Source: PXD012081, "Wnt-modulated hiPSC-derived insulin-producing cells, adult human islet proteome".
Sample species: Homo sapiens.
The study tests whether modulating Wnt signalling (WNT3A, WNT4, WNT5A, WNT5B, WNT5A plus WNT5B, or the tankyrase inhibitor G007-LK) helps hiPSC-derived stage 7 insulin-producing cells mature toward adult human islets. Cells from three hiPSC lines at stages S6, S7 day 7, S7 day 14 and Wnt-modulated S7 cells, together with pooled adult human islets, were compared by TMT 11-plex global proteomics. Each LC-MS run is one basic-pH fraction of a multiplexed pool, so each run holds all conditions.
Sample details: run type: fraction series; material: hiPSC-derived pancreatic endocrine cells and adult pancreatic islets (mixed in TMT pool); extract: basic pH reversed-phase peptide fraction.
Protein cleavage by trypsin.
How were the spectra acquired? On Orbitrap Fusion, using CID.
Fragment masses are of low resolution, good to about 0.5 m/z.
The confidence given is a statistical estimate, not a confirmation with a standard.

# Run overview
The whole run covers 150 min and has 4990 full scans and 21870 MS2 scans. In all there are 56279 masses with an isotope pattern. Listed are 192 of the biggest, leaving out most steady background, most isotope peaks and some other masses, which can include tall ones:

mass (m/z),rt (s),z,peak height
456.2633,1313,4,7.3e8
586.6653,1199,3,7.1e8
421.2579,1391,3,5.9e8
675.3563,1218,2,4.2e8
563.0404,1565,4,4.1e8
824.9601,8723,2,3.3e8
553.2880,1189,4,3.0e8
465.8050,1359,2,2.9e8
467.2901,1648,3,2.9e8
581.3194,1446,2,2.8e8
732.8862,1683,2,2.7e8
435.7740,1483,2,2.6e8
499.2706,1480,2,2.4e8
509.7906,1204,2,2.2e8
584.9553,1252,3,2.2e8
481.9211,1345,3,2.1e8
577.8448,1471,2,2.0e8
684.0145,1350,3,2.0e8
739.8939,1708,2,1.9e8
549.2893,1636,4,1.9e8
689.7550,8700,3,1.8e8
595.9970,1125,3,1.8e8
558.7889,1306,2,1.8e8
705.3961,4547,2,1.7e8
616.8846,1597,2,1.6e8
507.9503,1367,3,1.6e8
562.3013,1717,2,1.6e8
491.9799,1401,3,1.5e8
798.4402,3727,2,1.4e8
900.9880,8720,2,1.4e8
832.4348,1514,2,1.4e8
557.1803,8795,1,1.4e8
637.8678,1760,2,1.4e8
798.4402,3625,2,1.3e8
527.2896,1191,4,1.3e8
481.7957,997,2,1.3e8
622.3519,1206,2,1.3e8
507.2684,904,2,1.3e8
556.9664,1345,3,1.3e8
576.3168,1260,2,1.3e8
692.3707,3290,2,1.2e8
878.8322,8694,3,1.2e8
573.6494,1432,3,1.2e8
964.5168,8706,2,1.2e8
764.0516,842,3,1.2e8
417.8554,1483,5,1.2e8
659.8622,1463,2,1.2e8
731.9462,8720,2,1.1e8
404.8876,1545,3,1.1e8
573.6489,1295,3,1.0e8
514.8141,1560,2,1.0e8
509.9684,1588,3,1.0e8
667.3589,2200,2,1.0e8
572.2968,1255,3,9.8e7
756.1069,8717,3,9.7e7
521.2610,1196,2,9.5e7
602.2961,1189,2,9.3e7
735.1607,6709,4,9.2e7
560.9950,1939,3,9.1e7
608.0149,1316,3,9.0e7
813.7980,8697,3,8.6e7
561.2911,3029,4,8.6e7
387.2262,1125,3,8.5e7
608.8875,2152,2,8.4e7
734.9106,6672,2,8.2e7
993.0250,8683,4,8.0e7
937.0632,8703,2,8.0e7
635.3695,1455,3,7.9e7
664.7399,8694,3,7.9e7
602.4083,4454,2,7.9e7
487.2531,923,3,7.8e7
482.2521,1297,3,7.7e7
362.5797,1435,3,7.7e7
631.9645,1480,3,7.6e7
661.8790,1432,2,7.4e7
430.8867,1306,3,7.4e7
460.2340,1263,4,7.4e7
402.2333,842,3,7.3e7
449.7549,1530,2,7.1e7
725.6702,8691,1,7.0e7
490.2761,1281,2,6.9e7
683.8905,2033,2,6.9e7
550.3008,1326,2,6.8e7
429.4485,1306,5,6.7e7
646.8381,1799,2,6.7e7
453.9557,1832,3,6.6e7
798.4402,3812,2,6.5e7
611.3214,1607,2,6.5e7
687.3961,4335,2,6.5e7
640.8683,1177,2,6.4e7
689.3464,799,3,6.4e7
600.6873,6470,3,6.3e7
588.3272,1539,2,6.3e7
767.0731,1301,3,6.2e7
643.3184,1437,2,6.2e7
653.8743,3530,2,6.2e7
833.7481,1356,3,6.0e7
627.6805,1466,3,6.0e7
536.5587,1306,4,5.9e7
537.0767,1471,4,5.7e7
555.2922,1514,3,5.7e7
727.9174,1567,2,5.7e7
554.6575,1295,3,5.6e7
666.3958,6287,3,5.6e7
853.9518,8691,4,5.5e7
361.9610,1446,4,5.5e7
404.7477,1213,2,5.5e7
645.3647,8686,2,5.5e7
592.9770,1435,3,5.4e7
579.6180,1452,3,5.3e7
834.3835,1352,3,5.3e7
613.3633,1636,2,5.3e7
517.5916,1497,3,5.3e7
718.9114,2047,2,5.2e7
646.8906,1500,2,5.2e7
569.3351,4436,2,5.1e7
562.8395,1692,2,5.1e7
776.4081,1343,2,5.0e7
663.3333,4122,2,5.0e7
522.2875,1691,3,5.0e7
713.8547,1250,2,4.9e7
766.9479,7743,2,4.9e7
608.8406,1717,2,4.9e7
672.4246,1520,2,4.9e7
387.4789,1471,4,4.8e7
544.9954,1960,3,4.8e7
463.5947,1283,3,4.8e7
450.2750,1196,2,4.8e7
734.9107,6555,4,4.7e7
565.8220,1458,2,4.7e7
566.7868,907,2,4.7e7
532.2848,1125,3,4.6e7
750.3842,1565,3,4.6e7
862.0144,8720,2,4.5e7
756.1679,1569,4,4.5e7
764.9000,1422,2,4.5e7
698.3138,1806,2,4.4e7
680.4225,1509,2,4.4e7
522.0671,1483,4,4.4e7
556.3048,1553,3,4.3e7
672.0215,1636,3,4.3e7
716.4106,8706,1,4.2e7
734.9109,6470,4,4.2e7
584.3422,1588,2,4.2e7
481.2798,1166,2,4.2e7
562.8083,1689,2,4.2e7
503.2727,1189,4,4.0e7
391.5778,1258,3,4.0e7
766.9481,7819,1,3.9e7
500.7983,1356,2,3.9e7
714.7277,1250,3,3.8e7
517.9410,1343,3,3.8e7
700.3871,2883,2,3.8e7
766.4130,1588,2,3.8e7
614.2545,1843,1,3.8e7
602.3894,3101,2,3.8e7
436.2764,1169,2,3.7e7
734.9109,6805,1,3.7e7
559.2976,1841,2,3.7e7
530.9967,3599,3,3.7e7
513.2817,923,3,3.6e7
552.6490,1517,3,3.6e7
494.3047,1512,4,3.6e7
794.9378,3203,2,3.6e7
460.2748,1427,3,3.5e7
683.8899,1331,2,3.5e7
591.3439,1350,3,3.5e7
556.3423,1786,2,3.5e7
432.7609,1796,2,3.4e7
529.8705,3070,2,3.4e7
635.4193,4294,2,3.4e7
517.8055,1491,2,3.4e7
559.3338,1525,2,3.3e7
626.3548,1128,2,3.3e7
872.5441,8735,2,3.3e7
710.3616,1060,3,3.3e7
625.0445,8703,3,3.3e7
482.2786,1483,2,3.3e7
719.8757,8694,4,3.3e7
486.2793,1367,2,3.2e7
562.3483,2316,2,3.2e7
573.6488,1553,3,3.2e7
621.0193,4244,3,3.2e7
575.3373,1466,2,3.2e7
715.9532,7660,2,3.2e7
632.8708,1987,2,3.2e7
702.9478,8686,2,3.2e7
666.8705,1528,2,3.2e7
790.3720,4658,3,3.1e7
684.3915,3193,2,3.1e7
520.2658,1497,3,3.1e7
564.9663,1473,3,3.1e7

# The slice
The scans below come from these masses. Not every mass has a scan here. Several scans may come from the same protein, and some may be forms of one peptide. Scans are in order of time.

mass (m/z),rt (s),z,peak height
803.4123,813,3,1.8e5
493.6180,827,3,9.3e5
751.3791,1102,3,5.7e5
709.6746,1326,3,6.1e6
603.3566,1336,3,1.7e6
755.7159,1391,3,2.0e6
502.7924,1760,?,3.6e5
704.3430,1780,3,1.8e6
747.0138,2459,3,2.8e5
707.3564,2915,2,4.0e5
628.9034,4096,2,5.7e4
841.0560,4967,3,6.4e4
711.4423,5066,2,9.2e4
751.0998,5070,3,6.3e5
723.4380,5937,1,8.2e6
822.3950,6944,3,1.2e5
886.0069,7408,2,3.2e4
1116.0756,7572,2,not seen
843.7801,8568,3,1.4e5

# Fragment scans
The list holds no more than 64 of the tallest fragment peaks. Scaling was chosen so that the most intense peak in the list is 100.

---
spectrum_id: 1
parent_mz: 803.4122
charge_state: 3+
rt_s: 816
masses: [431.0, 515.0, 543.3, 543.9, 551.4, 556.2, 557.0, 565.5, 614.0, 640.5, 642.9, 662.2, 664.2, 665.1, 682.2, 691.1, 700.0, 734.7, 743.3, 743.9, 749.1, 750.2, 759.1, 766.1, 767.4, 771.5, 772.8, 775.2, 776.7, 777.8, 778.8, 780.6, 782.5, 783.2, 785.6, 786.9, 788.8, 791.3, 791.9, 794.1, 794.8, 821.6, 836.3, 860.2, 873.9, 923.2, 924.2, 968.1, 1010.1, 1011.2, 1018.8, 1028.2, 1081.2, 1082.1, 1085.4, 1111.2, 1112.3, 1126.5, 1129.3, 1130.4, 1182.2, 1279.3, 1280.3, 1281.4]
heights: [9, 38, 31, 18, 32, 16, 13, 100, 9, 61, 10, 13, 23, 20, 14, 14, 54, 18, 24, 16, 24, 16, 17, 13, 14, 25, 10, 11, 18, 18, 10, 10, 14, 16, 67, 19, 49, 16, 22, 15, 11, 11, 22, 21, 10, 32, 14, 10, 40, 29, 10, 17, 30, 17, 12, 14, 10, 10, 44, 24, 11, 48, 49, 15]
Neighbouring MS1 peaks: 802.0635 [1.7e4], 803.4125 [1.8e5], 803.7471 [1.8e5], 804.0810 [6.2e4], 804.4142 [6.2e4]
Candidates:
* [TMT6plex]-RSNVSSPATPTASSSSSTTPTR, probability 99%
Ion assignments: 662.2 y_6 | 749.1 y_7 +S | 836.3 y_8 +S | 923.2 y_9 +S | 1010.1 y_10 +S | 1081.2 y_11 +A | 1182.2 y_12 +T | 1279.3 y_13 +P | 640.5 y_13++ | 860.2 b_6 | 1028.2 b_8 +PA | 515.0 b_8++ | 1129.3 b_9 +T | 565.5 b_9++ | 664.2 b_11++ +PT | 700.0 b_12++ +A | 743.3 b_13++ +S | 786.9 b_14++ +S | 873.9 b_16++ +SS | 968.1 b_18++ or y_20++ | 924.2 y_9 isotope | 1011.2 y_10 isotope | 1082.1 y_11 isotope | 1130.4 b_9 isotope

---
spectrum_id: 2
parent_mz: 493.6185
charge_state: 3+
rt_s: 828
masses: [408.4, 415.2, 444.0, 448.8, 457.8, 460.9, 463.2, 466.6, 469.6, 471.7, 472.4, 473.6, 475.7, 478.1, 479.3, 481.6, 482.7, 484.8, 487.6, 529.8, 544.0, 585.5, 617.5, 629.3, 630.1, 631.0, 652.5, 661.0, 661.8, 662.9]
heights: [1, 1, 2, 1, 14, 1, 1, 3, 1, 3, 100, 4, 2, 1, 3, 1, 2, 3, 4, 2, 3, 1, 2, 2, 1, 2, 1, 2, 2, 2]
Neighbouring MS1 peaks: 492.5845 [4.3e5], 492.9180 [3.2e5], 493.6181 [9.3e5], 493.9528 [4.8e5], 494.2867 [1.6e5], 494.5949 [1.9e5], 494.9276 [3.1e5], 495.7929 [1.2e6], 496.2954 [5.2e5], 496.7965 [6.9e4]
Candidates:
* [TMT6plex]-QLK[TMT6plex]EEM[Oxidation]AR, probability 90%
Ion assignments: 479.3 b_4++ | 544.0 b_5++ +E

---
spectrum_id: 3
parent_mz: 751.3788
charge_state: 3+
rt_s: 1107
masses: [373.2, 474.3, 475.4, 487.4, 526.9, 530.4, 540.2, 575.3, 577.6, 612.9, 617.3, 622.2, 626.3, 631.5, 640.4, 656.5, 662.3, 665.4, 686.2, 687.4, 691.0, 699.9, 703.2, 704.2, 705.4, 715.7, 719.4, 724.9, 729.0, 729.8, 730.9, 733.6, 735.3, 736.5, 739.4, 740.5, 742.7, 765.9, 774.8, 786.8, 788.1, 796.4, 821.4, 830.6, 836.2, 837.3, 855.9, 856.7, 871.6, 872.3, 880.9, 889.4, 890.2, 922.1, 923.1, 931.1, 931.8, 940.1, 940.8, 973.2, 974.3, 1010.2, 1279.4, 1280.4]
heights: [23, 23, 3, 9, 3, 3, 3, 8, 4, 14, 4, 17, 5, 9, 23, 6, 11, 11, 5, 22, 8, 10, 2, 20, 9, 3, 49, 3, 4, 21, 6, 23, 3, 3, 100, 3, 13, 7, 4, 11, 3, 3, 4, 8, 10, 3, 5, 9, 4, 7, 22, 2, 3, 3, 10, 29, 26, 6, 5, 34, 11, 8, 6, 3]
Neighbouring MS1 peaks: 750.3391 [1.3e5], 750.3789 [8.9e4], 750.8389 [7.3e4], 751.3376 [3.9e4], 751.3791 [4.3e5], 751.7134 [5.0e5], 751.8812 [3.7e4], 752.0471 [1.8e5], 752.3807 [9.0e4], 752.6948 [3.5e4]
Relative to scan 1, the neutral mass is about 156.10 Da lighter. The peaks in common include scan 1's y_6, y_8, y_10, y_13 and y_13++. Shifted by that mass, divided by the ion's charge: that scan's b_6 to 704.2 (b_5 here), b_8 to 872.3 (b_7 here), b_9 to 973.2 (b_8 here), b_9++ to 487.4 (b_8++ here), b_12++ to 622.2 (b_11++ here).
Candidates:
* [TMT6plex]-SNVSSPATPTASSSSSTTPTR, probability 99%
Ion assignments: 373.2 y_3 +PTR | 474.3 y_4 +T | 575.3 y_5 +T | 662.3 y_6 +S | 836.2 y_8 +SS | 1010.2 y_10 +SS | 1279.4 y_13 +PTA | 640.4 y_13++ | 691.0 y_14++ +T | 774.8 y_16++ +PA | 530.4 b_3 +[TMT6plex]-SNV | 617.3 b_4 +S | 704.2 b_5 +S | 872.3 b_7 +PA | 973.2 b_8 +T | 487.4 b_8++ | 622.2 b_11++ +PTA | 665.4 b_12++ +S | 686.2 b_5-H2O | 687.4 b_5-NH3 | 612.9 b_11-H2O++ | 699.9 b_13-H2O++ | 786.8 b_15-H2O++ | 880.9 b_17-H2O++ | 475.4 y_4 isotope | 705.4 b_5 isotope | 837.3 y_8 isotope | 974.3 b_8 isotope | 1280.4 y_13 isotope

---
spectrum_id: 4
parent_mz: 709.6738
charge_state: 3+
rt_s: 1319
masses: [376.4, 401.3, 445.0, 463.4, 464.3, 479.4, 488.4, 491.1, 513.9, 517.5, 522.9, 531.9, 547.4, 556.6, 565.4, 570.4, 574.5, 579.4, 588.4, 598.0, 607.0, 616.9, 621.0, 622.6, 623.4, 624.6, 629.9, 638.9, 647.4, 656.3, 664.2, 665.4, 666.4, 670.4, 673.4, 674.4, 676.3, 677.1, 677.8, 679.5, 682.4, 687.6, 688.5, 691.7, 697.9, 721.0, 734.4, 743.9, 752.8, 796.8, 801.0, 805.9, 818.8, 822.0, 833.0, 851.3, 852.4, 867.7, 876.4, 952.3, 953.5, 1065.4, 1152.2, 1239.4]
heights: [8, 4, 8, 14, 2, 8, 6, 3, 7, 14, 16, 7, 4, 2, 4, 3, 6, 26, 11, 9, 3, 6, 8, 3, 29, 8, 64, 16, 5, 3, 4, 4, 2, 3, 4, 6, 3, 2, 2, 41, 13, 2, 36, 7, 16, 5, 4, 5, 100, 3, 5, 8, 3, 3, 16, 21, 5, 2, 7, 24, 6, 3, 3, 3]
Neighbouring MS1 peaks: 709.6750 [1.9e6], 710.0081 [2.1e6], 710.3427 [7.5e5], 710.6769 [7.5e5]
Candidates:
* [TMT6plex]-DGDM[Oxidation]HSSSLTVEC[Carbamidomethyl]SK[TMT6plex], probability 99%
Ion assignments: 376.4 y_1 +K[TMT6plex] | 463.4 y_2 +S | 623.4 y_3 +C[Carbamidomethyl] | 851.3 y_5 +VE | 805.9 y_12++ | 517.5 b_3 +[TMT6plex]-DGD | 488.4 b_7++ | 588.4 b_9++ +SL | 638.9 b_10++ +T | 688.5 b_11++ +V | 833.0 b_13++ +EC[Carbamidomethyl] | 734.4 y_4-H2O | 522.9 b_8-H2O++ | 579.4 b_9-H2O++ | 629.9 b_10-H2O++ | 679.5 b_11-H2O++ | 752.8 b_12++ or y_4 | 464.3 y_2 isotope | 624.6 y_3 isotope | 852.4 y_5 isotope

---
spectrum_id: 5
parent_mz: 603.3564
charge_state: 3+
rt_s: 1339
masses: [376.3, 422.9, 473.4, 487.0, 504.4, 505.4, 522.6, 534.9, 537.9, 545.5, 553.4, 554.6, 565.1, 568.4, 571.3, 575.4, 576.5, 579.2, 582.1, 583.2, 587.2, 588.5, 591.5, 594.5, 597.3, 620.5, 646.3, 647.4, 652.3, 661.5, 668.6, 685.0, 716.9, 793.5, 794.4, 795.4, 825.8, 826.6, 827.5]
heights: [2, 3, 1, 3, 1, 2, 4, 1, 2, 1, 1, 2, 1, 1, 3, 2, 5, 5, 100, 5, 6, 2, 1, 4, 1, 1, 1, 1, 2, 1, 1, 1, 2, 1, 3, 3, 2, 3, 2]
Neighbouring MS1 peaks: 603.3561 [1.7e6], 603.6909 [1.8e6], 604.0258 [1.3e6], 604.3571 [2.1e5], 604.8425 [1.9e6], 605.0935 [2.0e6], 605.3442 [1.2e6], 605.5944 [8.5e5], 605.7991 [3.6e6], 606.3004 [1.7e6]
Candidates:
* [TMT6plex]-K[TMT6plex]QEQALM[Oxidation]EK[TMT6plex], probability 99%
Ion assignments: 376.3 y_1 +K[TMT6plex] | 505.4 y_2 +E | 422.9 b_3++ +[TMT6plex]-K[TMT6plex]QE | 487.0 b_4++ +Q | 522.6 b_5++ +A | 826.6 b_3-H2O

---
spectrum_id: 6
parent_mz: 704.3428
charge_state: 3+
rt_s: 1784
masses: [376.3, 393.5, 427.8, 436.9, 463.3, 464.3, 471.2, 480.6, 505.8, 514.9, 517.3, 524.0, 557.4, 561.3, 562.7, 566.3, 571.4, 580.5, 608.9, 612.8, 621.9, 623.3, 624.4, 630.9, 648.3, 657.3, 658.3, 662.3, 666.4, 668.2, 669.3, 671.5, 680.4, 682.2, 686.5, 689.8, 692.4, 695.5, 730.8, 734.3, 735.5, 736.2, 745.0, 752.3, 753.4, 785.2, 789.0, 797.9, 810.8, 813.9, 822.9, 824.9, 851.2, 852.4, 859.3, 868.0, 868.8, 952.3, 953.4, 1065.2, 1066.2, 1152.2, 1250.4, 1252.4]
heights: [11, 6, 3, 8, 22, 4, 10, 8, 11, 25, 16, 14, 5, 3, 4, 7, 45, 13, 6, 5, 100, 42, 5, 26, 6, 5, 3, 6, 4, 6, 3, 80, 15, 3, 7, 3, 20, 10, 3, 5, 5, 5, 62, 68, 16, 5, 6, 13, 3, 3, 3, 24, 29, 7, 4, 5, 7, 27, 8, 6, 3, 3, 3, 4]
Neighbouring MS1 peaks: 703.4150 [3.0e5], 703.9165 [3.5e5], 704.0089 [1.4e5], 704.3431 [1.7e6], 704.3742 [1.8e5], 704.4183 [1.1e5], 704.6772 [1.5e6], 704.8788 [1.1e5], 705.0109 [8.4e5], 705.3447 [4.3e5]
Against scan 4, the neutral mass is about 15.99 Da lighter. Shared peaks include scan 4's b_3, y_1, y_2, y_3 and y_5. Moved by the same mass, divided by the ion's charge: scan 4's b_9++ to 580.5, b_10++ to 630.9, b_11++ to 680.4, b_13++ to 824.9, y_12++ to 797.9.
Candidates:
* [TMT6plex]-DGDMHSSSLTVEC[Carbamidomethyl]SK[TMT6plex], probability 99%
Ion assignments: 376.3 y_1 +K[TMT6plex] | 463.3 y_2 +S | 623.3 y_3 +C[Carbamidomethyl] | 752.3 y_4 +E | 851.2 y_5 +V | 952.3 y_6 +T | 797.9 y_12++ | 517.3 b_3 +[TMT6plex]-DGD | 648.3 b_4 +M | 785.2 b_5 +H | 524.0 b_8++ +SSS | 580.5 b_9++ +L | 630.9 b_10++ +T | 680.4 b_11++ +V | 745.0 b_12++ +E | 824.9 b_13++ +C[Carbamidomethyl] | 734.3 y_4-H2O | 471.2 b_7-H2O++ | 514.9 b_8-H2O++ | 571.4 b_9-H2O++ | 621.9 b_10-H2O++ | 671.5 b_11-H2O++ | 464.3 y_2 isotope | 624.4 y_3 isotope | 753.4 y_4 isotope | 852.4 y_5 isotope | 953.4 y_6 isotope

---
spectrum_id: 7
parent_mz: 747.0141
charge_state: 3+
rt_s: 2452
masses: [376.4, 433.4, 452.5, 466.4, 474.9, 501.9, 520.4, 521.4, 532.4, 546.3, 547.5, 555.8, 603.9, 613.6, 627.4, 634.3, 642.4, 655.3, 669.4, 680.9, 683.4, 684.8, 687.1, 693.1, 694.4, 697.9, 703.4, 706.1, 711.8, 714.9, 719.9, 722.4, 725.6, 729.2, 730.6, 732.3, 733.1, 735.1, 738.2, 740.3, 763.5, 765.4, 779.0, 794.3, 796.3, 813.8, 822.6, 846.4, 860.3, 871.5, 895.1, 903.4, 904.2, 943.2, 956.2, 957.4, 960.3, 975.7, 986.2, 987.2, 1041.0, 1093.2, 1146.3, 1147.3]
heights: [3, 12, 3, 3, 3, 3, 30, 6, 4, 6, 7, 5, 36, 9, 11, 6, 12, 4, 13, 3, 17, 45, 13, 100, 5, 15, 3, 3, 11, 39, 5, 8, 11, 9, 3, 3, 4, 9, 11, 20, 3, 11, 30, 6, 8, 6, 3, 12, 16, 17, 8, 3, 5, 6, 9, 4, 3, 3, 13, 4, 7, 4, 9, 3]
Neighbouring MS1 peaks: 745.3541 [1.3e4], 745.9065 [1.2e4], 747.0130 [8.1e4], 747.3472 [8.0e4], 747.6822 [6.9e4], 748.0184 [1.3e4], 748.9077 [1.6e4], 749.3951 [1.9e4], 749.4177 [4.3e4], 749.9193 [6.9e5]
Candidates: no reliable match

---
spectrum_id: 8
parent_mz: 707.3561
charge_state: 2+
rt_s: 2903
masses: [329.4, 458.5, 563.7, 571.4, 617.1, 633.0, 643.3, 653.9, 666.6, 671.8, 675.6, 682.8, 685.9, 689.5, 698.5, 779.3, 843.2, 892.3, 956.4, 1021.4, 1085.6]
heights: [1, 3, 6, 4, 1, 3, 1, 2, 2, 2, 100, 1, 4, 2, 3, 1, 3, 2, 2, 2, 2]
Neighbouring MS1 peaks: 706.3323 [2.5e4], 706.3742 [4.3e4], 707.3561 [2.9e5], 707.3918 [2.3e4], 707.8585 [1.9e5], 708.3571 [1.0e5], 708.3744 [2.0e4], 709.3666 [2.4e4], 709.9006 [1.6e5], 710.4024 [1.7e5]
Candidates:
* [TMT6plex]-VELPTC[Carbamidomethyl]M[Oxidation]YR, probability 90%
Ion assignments: 843.2 y_6 | 1085.6 y_8 +EL | 458.5 b_2 +[TMT6plex]-VE | 571.4 b_3 +L | 698.5 precursor-H2O++

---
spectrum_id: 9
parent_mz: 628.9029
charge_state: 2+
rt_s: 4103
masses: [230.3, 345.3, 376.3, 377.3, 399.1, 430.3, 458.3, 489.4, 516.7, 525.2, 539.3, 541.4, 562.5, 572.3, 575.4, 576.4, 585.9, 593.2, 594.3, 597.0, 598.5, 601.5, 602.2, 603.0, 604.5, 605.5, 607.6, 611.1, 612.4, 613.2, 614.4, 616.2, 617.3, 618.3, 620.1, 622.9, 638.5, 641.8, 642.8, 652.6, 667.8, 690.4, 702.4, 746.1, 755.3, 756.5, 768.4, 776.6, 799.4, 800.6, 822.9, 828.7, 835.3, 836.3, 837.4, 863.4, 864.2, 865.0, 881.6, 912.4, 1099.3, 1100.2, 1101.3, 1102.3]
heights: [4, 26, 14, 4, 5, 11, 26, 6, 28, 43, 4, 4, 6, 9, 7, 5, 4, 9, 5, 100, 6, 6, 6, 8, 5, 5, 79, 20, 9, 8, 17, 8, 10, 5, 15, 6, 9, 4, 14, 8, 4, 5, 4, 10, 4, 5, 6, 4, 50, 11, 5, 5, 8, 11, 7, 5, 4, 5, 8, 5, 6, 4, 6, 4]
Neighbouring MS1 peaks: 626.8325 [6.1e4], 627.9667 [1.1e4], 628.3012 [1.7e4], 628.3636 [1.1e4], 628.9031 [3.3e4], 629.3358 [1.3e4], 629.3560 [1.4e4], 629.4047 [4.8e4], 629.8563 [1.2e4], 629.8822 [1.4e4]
Candidates:
* [TMT6plex]-DIPGGVLK[TMT6plex], probability 99%
Ion assignments: 376.3 y_1 +K[TMT6plex] | 489.4 y_2 +L | 702.4 y_5 +GGV | 799.4 y_6 +P | 345.3 b_1 +[TMT6plex]-D | 458.3 b_2 +I | 612.4 b_4 +PG | 768.4 b_6 +GV | 881.6 b_7 +L | 430.3 a_2 | 620.1 precursor-H2O++ | 377.3 y_1 isotope

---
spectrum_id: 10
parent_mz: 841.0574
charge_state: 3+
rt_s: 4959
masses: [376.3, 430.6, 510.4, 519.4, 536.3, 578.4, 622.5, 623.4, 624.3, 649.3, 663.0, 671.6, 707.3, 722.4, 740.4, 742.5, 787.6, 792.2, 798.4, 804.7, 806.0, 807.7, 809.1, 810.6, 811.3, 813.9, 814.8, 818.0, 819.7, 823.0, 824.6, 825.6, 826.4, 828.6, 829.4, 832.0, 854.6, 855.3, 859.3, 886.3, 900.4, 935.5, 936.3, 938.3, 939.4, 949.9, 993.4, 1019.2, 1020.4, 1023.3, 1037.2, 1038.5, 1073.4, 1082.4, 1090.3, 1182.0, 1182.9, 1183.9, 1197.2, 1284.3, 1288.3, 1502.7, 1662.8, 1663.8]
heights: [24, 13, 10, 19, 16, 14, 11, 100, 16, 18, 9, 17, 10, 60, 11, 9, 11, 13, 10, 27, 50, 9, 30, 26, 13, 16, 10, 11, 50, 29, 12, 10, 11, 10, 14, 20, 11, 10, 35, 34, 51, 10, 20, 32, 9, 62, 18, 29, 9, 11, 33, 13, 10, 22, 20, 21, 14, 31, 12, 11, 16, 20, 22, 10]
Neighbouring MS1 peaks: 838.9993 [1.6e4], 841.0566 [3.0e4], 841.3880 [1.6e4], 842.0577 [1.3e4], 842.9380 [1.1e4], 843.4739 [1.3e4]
Candidates:
* [TMT6plex]-QGYAC[Carbamidomethyl]EVC[Carbamidomethyl]SFAC[Carbamidomethyl]HVSC[Carbamidomethyl]K[TMT6plex], probability 99%
Ion assignments: 376.3 y_1 +K[TMT6plex] | 536.3 y_2 +C[Carbamidomethyl] | 623.4 y_3 +S | 722.4 y_4 +V | 859.3 y_5 +H | 1090.3 y_7 +AC[Carbamidomethyl] | 663.0 y_9++ +SF | 1082.4 y_16++ | 649.3 b_4 | 809.1 b_5 +C[Carbamidomethyl] | 938.3 b_6 +E | 1037.2 b_7 +V | 1197.2 b_8 +C[Carbamidomethyl] | 1284.3 b_9 +S | 1502.7 b_11 +FA | 832.0 b_12++ +C[Carbamidomethyl] | 900.4 b_13++ +H | 949.9 b_14++ +V | 993.4 b_15++ +S | 707.3 b_10-H2O++ | 792.2 y_11++ or b_5-NH3 | 1019.2 y_6 or b_7-H2O | 624.3 y_3 isotope | 939.4 b_6 isotope

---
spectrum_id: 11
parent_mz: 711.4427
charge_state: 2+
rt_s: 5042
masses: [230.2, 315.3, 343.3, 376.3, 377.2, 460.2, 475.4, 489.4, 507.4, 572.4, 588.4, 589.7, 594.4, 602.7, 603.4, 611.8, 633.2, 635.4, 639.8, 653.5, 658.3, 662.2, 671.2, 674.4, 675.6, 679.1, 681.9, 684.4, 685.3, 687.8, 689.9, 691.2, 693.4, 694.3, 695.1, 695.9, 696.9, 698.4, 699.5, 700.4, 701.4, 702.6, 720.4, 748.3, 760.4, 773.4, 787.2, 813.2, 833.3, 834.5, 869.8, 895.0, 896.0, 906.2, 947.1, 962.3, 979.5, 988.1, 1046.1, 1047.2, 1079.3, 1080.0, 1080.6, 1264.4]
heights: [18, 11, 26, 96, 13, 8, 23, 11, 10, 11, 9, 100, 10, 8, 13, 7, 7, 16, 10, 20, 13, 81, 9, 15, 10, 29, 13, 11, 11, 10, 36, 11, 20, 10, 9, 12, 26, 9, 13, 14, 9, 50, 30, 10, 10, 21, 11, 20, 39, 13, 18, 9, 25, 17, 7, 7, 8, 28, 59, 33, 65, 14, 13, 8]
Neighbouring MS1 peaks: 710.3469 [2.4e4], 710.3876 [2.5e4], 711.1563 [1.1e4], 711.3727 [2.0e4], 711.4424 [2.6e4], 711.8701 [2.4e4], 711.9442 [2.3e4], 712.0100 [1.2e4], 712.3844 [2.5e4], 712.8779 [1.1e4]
Candidates:
* [TMT6plex]-LPYAISTAK[TMT6plex], probability 90%
Ion assignments: 376.3 y_1 +K[TMT6plex] | 635.4 y_4 +STA | 748.3 y_5 +I | 1079.3 y_8 +PYA | 343.3 b_1 +[TMT6plex]-L | 603.4 b_3 +PY | 674.4 b_4 +A | 315.3 a_1 | 702.6 precursor-H2O++ | 377.2 y_1 isotope

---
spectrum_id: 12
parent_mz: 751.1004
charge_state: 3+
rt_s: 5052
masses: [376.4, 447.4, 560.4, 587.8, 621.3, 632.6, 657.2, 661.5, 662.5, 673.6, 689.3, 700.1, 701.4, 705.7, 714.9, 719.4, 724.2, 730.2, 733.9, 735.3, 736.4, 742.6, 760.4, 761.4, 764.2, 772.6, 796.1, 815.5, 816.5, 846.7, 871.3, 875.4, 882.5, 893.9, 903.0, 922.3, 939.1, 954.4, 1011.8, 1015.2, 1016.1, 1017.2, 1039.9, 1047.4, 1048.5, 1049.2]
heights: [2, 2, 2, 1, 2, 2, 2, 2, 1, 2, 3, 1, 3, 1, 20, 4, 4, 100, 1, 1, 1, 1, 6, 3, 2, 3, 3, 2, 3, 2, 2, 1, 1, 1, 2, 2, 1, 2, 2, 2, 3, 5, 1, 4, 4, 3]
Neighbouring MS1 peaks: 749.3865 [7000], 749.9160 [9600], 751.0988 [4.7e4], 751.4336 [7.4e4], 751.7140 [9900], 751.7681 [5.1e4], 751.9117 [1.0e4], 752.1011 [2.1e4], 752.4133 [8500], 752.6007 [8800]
Candidates:
* [TMT6plex]-DM[Oxidation]ESPTK[TMT6plex]LDVTLAK[TMT6plex], probability 99%
Ion assignments: 447.4 y_2 +AK[TMT6plex] | 661.5 y_4 +TL | 760.4 y_5 +V | 724.2 y_9++ | 772.6 y_10++ +P | 796.1 b_10++ | 846.7 b_11++ +T | 714.9 y_9-H2O++ | 662.5 y_4 isotope | 761.4 y_5 isotope

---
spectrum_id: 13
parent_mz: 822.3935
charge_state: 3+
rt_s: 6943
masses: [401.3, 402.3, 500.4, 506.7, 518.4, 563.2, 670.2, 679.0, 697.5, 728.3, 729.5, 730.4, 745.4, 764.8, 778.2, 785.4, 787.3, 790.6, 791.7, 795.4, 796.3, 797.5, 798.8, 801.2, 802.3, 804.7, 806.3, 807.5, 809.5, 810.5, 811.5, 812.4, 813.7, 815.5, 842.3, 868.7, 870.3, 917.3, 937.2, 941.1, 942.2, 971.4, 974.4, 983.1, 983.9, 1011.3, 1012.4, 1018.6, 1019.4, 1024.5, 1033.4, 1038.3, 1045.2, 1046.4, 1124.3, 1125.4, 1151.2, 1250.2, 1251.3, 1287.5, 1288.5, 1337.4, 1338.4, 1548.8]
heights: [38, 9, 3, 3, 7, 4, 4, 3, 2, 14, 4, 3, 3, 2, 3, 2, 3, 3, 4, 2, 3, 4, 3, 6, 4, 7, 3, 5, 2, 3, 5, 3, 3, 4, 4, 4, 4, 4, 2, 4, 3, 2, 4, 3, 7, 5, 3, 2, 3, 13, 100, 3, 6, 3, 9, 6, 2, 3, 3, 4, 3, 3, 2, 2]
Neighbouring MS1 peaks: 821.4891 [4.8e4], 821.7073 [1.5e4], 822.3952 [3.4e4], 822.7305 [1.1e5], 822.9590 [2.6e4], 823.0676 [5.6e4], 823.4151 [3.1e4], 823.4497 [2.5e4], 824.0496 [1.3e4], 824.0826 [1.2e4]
Candidates:
* [TMT6plex]-SGGSPLSPVIYDSDMDDVPER, probability 99%
Ion assignments: 401.3 y_3 +PER | 728.3 b_6 | 815.5 b_7 +S | 1124.3 b_10 +PVI | 1287.5 b_11 +Y | 745.4 b_13++ +DS | 1033.4 b_18++ | 1024.5 b_18-H2O++ or b_18-NH3++ | 402.3 y_3 isotope | 1125.4 b_10 isotope | 1288.5 b_11 isotope

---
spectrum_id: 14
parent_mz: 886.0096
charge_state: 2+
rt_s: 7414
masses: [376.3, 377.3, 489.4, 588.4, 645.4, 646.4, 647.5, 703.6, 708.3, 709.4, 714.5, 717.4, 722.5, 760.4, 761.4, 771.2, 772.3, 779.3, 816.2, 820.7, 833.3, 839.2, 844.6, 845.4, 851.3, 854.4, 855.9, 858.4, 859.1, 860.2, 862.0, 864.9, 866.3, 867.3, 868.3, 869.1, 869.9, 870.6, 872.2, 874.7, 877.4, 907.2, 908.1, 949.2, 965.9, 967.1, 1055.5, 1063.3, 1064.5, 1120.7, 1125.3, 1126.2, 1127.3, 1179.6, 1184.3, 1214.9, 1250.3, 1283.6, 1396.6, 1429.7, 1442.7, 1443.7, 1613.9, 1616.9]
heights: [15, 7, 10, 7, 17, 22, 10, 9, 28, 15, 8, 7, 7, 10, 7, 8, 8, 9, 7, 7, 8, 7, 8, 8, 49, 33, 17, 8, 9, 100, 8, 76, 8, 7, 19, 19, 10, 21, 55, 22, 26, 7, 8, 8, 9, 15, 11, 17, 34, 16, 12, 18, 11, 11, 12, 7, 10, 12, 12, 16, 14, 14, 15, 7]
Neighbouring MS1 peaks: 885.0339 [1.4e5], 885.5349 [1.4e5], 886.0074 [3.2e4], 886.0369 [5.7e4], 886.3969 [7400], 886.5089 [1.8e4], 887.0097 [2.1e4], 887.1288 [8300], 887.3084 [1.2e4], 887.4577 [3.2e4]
Candidates:
* [TMT6plex]-ISYDAQFEVIK[TMT6plex], probability 99%
Ion assignments: 376.3 y_1 +K[TMT6plex] | 489.4 y_2 +I | 588.4 y_3 +V | 717.4 y_4 +E | 864.9 y_5 +F | 708.3 b_4 | 779.3 b_5 +A | 907.2 b_6 +Q | 709.4 b_4 isotope

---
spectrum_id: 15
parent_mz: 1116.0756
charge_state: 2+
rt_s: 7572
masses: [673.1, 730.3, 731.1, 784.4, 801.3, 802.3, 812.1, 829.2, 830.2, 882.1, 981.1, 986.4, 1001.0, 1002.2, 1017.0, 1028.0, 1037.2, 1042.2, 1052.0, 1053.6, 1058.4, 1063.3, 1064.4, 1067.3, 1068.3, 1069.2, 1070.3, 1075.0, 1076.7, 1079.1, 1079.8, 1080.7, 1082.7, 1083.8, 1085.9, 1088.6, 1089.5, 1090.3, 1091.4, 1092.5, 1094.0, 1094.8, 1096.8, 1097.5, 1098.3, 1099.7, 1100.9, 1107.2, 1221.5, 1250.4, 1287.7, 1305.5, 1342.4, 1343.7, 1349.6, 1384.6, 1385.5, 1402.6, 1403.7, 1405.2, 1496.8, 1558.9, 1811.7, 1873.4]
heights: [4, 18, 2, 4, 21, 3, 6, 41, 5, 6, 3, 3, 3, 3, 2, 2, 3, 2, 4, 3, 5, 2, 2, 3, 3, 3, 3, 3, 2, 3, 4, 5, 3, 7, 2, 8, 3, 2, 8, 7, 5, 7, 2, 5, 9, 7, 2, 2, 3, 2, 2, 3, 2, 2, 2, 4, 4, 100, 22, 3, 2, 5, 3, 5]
Candidates:
* [TMT6plex]-QSNNGVPPVQVFWESTGR, probability 99%
Ion assignments: 882.1 y_7 | 1305.5 y_11 | 1402.6 y_12 +P | 673.1 b_4 | 730.3 b_5 +G | 829.2 b_6 +V | 1250.4 b_10 | 1349.6 b_11 +V | 1811.7 b_14 +FWE | 1091.4 y_9-H2O | 1384.6 y_12-H2O | 1385.5 y_12-NH3 | 812.1 b_6-NH3 | 801.3 a_6 | 731.1 b_5 isotope | 830.2 b_6 isotope | 1403.7 y_12 isotope

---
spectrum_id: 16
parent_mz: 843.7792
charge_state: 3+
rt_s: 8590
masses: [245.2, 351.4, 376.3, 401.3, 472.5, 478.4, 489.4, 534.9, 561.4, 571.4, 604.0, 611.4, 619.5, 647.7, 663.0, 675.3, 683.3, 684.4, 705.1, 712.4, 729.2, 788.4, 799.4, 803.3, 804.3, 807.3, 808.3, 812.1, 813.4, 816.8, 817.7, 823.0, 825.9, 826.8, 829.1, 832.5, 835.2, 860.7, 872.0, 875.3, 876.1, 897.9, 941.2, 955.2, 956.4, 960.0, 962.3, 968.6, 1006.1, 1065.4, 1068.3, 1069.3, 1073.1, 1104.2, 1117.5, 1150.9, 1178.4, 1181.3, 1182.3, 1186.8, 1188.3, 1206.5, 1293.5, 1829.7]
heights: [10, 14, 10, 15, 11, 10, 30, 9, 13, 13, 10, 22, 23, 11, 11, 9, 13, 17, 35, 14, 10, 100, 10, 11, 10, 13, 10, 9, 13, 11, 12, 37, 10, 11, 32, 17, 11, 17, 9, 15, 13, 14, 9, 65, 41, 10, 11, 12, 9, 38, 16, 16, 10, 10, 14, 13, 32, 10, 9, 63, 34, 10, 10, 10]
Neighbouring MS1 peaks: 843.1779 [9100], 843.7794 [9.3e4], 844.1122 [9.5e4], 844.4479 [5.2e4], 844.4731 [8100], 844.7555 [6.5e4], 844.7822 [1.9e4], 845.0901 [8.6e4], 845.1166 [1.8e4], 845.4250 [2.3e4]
Candidates:
* [TMT6plex]-GNPLTQDILNLYQEPDGTRR, probability 99%
Ion assignments: 489.4 y_4 | 245.2 y_4++ | 351.4 y_6++ +PD | 561.4 y_9++ +YQE | 675.3 y_11++ +NL | 788.4 y_13++ +IL | 960.0 y_16++ +TQD | 1065.4 y_18++ +PL | 401.3 b_2 +[TMT6plex]-GN | 611.4 b_4 +PL | 712.4 b_5 +T | 478.4 b_7++ +QD | 534.9 b_8++ +I | 705.1 b_11++ +LNL | 1178.4 b_19++ | 683.3 y_6-H2O | 813.4 y_7-NH3 | 684.4 y_6-NH3 or a_5

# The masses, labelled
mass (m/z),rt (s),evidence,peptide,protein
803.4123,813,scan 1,[TMT6plex]-RSNVSSPATPTASSSSSTTPTR,TP53BP1
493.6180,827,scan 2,[TMT6plex]-QLK[TMT6plex]EEM[Oxidation]AR,PRPH
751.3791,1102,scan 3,[TMT6plex]-SNVSSPATPTASSSSSTTPTR,TP53BP1
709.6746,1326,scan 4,[TMT6plex]-DGDM[Oxidation]HSSSLTVEC[Carbamidomethyl]SK[TMT6plex],TP53BP1
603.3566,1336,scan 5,[TMT6plex]-K[TMT6plex]QEQALM[Oxidation]EK[TMT6plex],FMNL2
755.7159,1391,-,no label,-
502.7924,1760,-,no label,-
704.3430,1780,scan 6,[TMT6plex]-DGDMHSSSLTVEC[Carbamidomethyl]SK[TMT6plex],TP53BP1
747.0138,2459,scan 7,no label,-
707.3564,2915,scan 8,[TMT6plex]-VELPTC[Carbamidomethyl]M[Oxidation]YR,AIMP2
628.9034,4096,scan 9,[TMT6plex]-DIPGGVLK[TMT6plex],CUL7
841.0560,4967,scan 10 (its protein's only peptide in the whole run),[TMT6plex]-QGYAC[Carbamidomethyl]EVC[Carbamidomethyl]SFAC[Carbamidomethyl]HVSC[Carbamidomethyl]K[TMT6plex],CDC42BPB (rests on one peptide)
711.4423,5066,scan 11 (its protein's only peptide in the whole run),[TMT6plex]-LPYAISTAK[TMT6plex],RIN2 (rests on one peptide)
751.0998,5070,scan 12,[TMT6plex]-DM[Oxidation]ESPTK[TMT6plex]LDVTLAK[TMT6plex],MAP4
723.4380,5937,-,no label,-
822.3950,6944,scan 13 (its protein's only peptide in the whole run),[TMT6plex]-SGGSPLSPVIYDSDMDDVPER,SEZ6L2 (rests on one peptide)
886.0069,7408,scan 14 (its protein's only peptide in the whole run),[TMT6plex]-ISYDAQFEVIK[TMT6plex],PECAM1 (rests on one peptide)
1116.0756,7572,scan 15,[TMT6plex]-QSNNGVPPVQVFWESTGR,CUL7
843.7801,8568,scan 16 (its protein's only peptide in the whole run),[TMT6plex]-GNPLTQDILNLYQEPDGTRR,CNOT6 (rests on one peptide)

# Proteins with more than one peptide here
- Scans 1, 3, 4 and 6: 3 peptides of TP53-binding protein 1 (TP53BP1, Q12888). These scans cover residues 477-491 and 1630-1651 of its 1972 residues.
- Scans 9 and 15: 2 peptides of Cullin-7 (CUL7, Q14999). These scans cover residues 402-419 and 1519-1526 of its 1698 residues.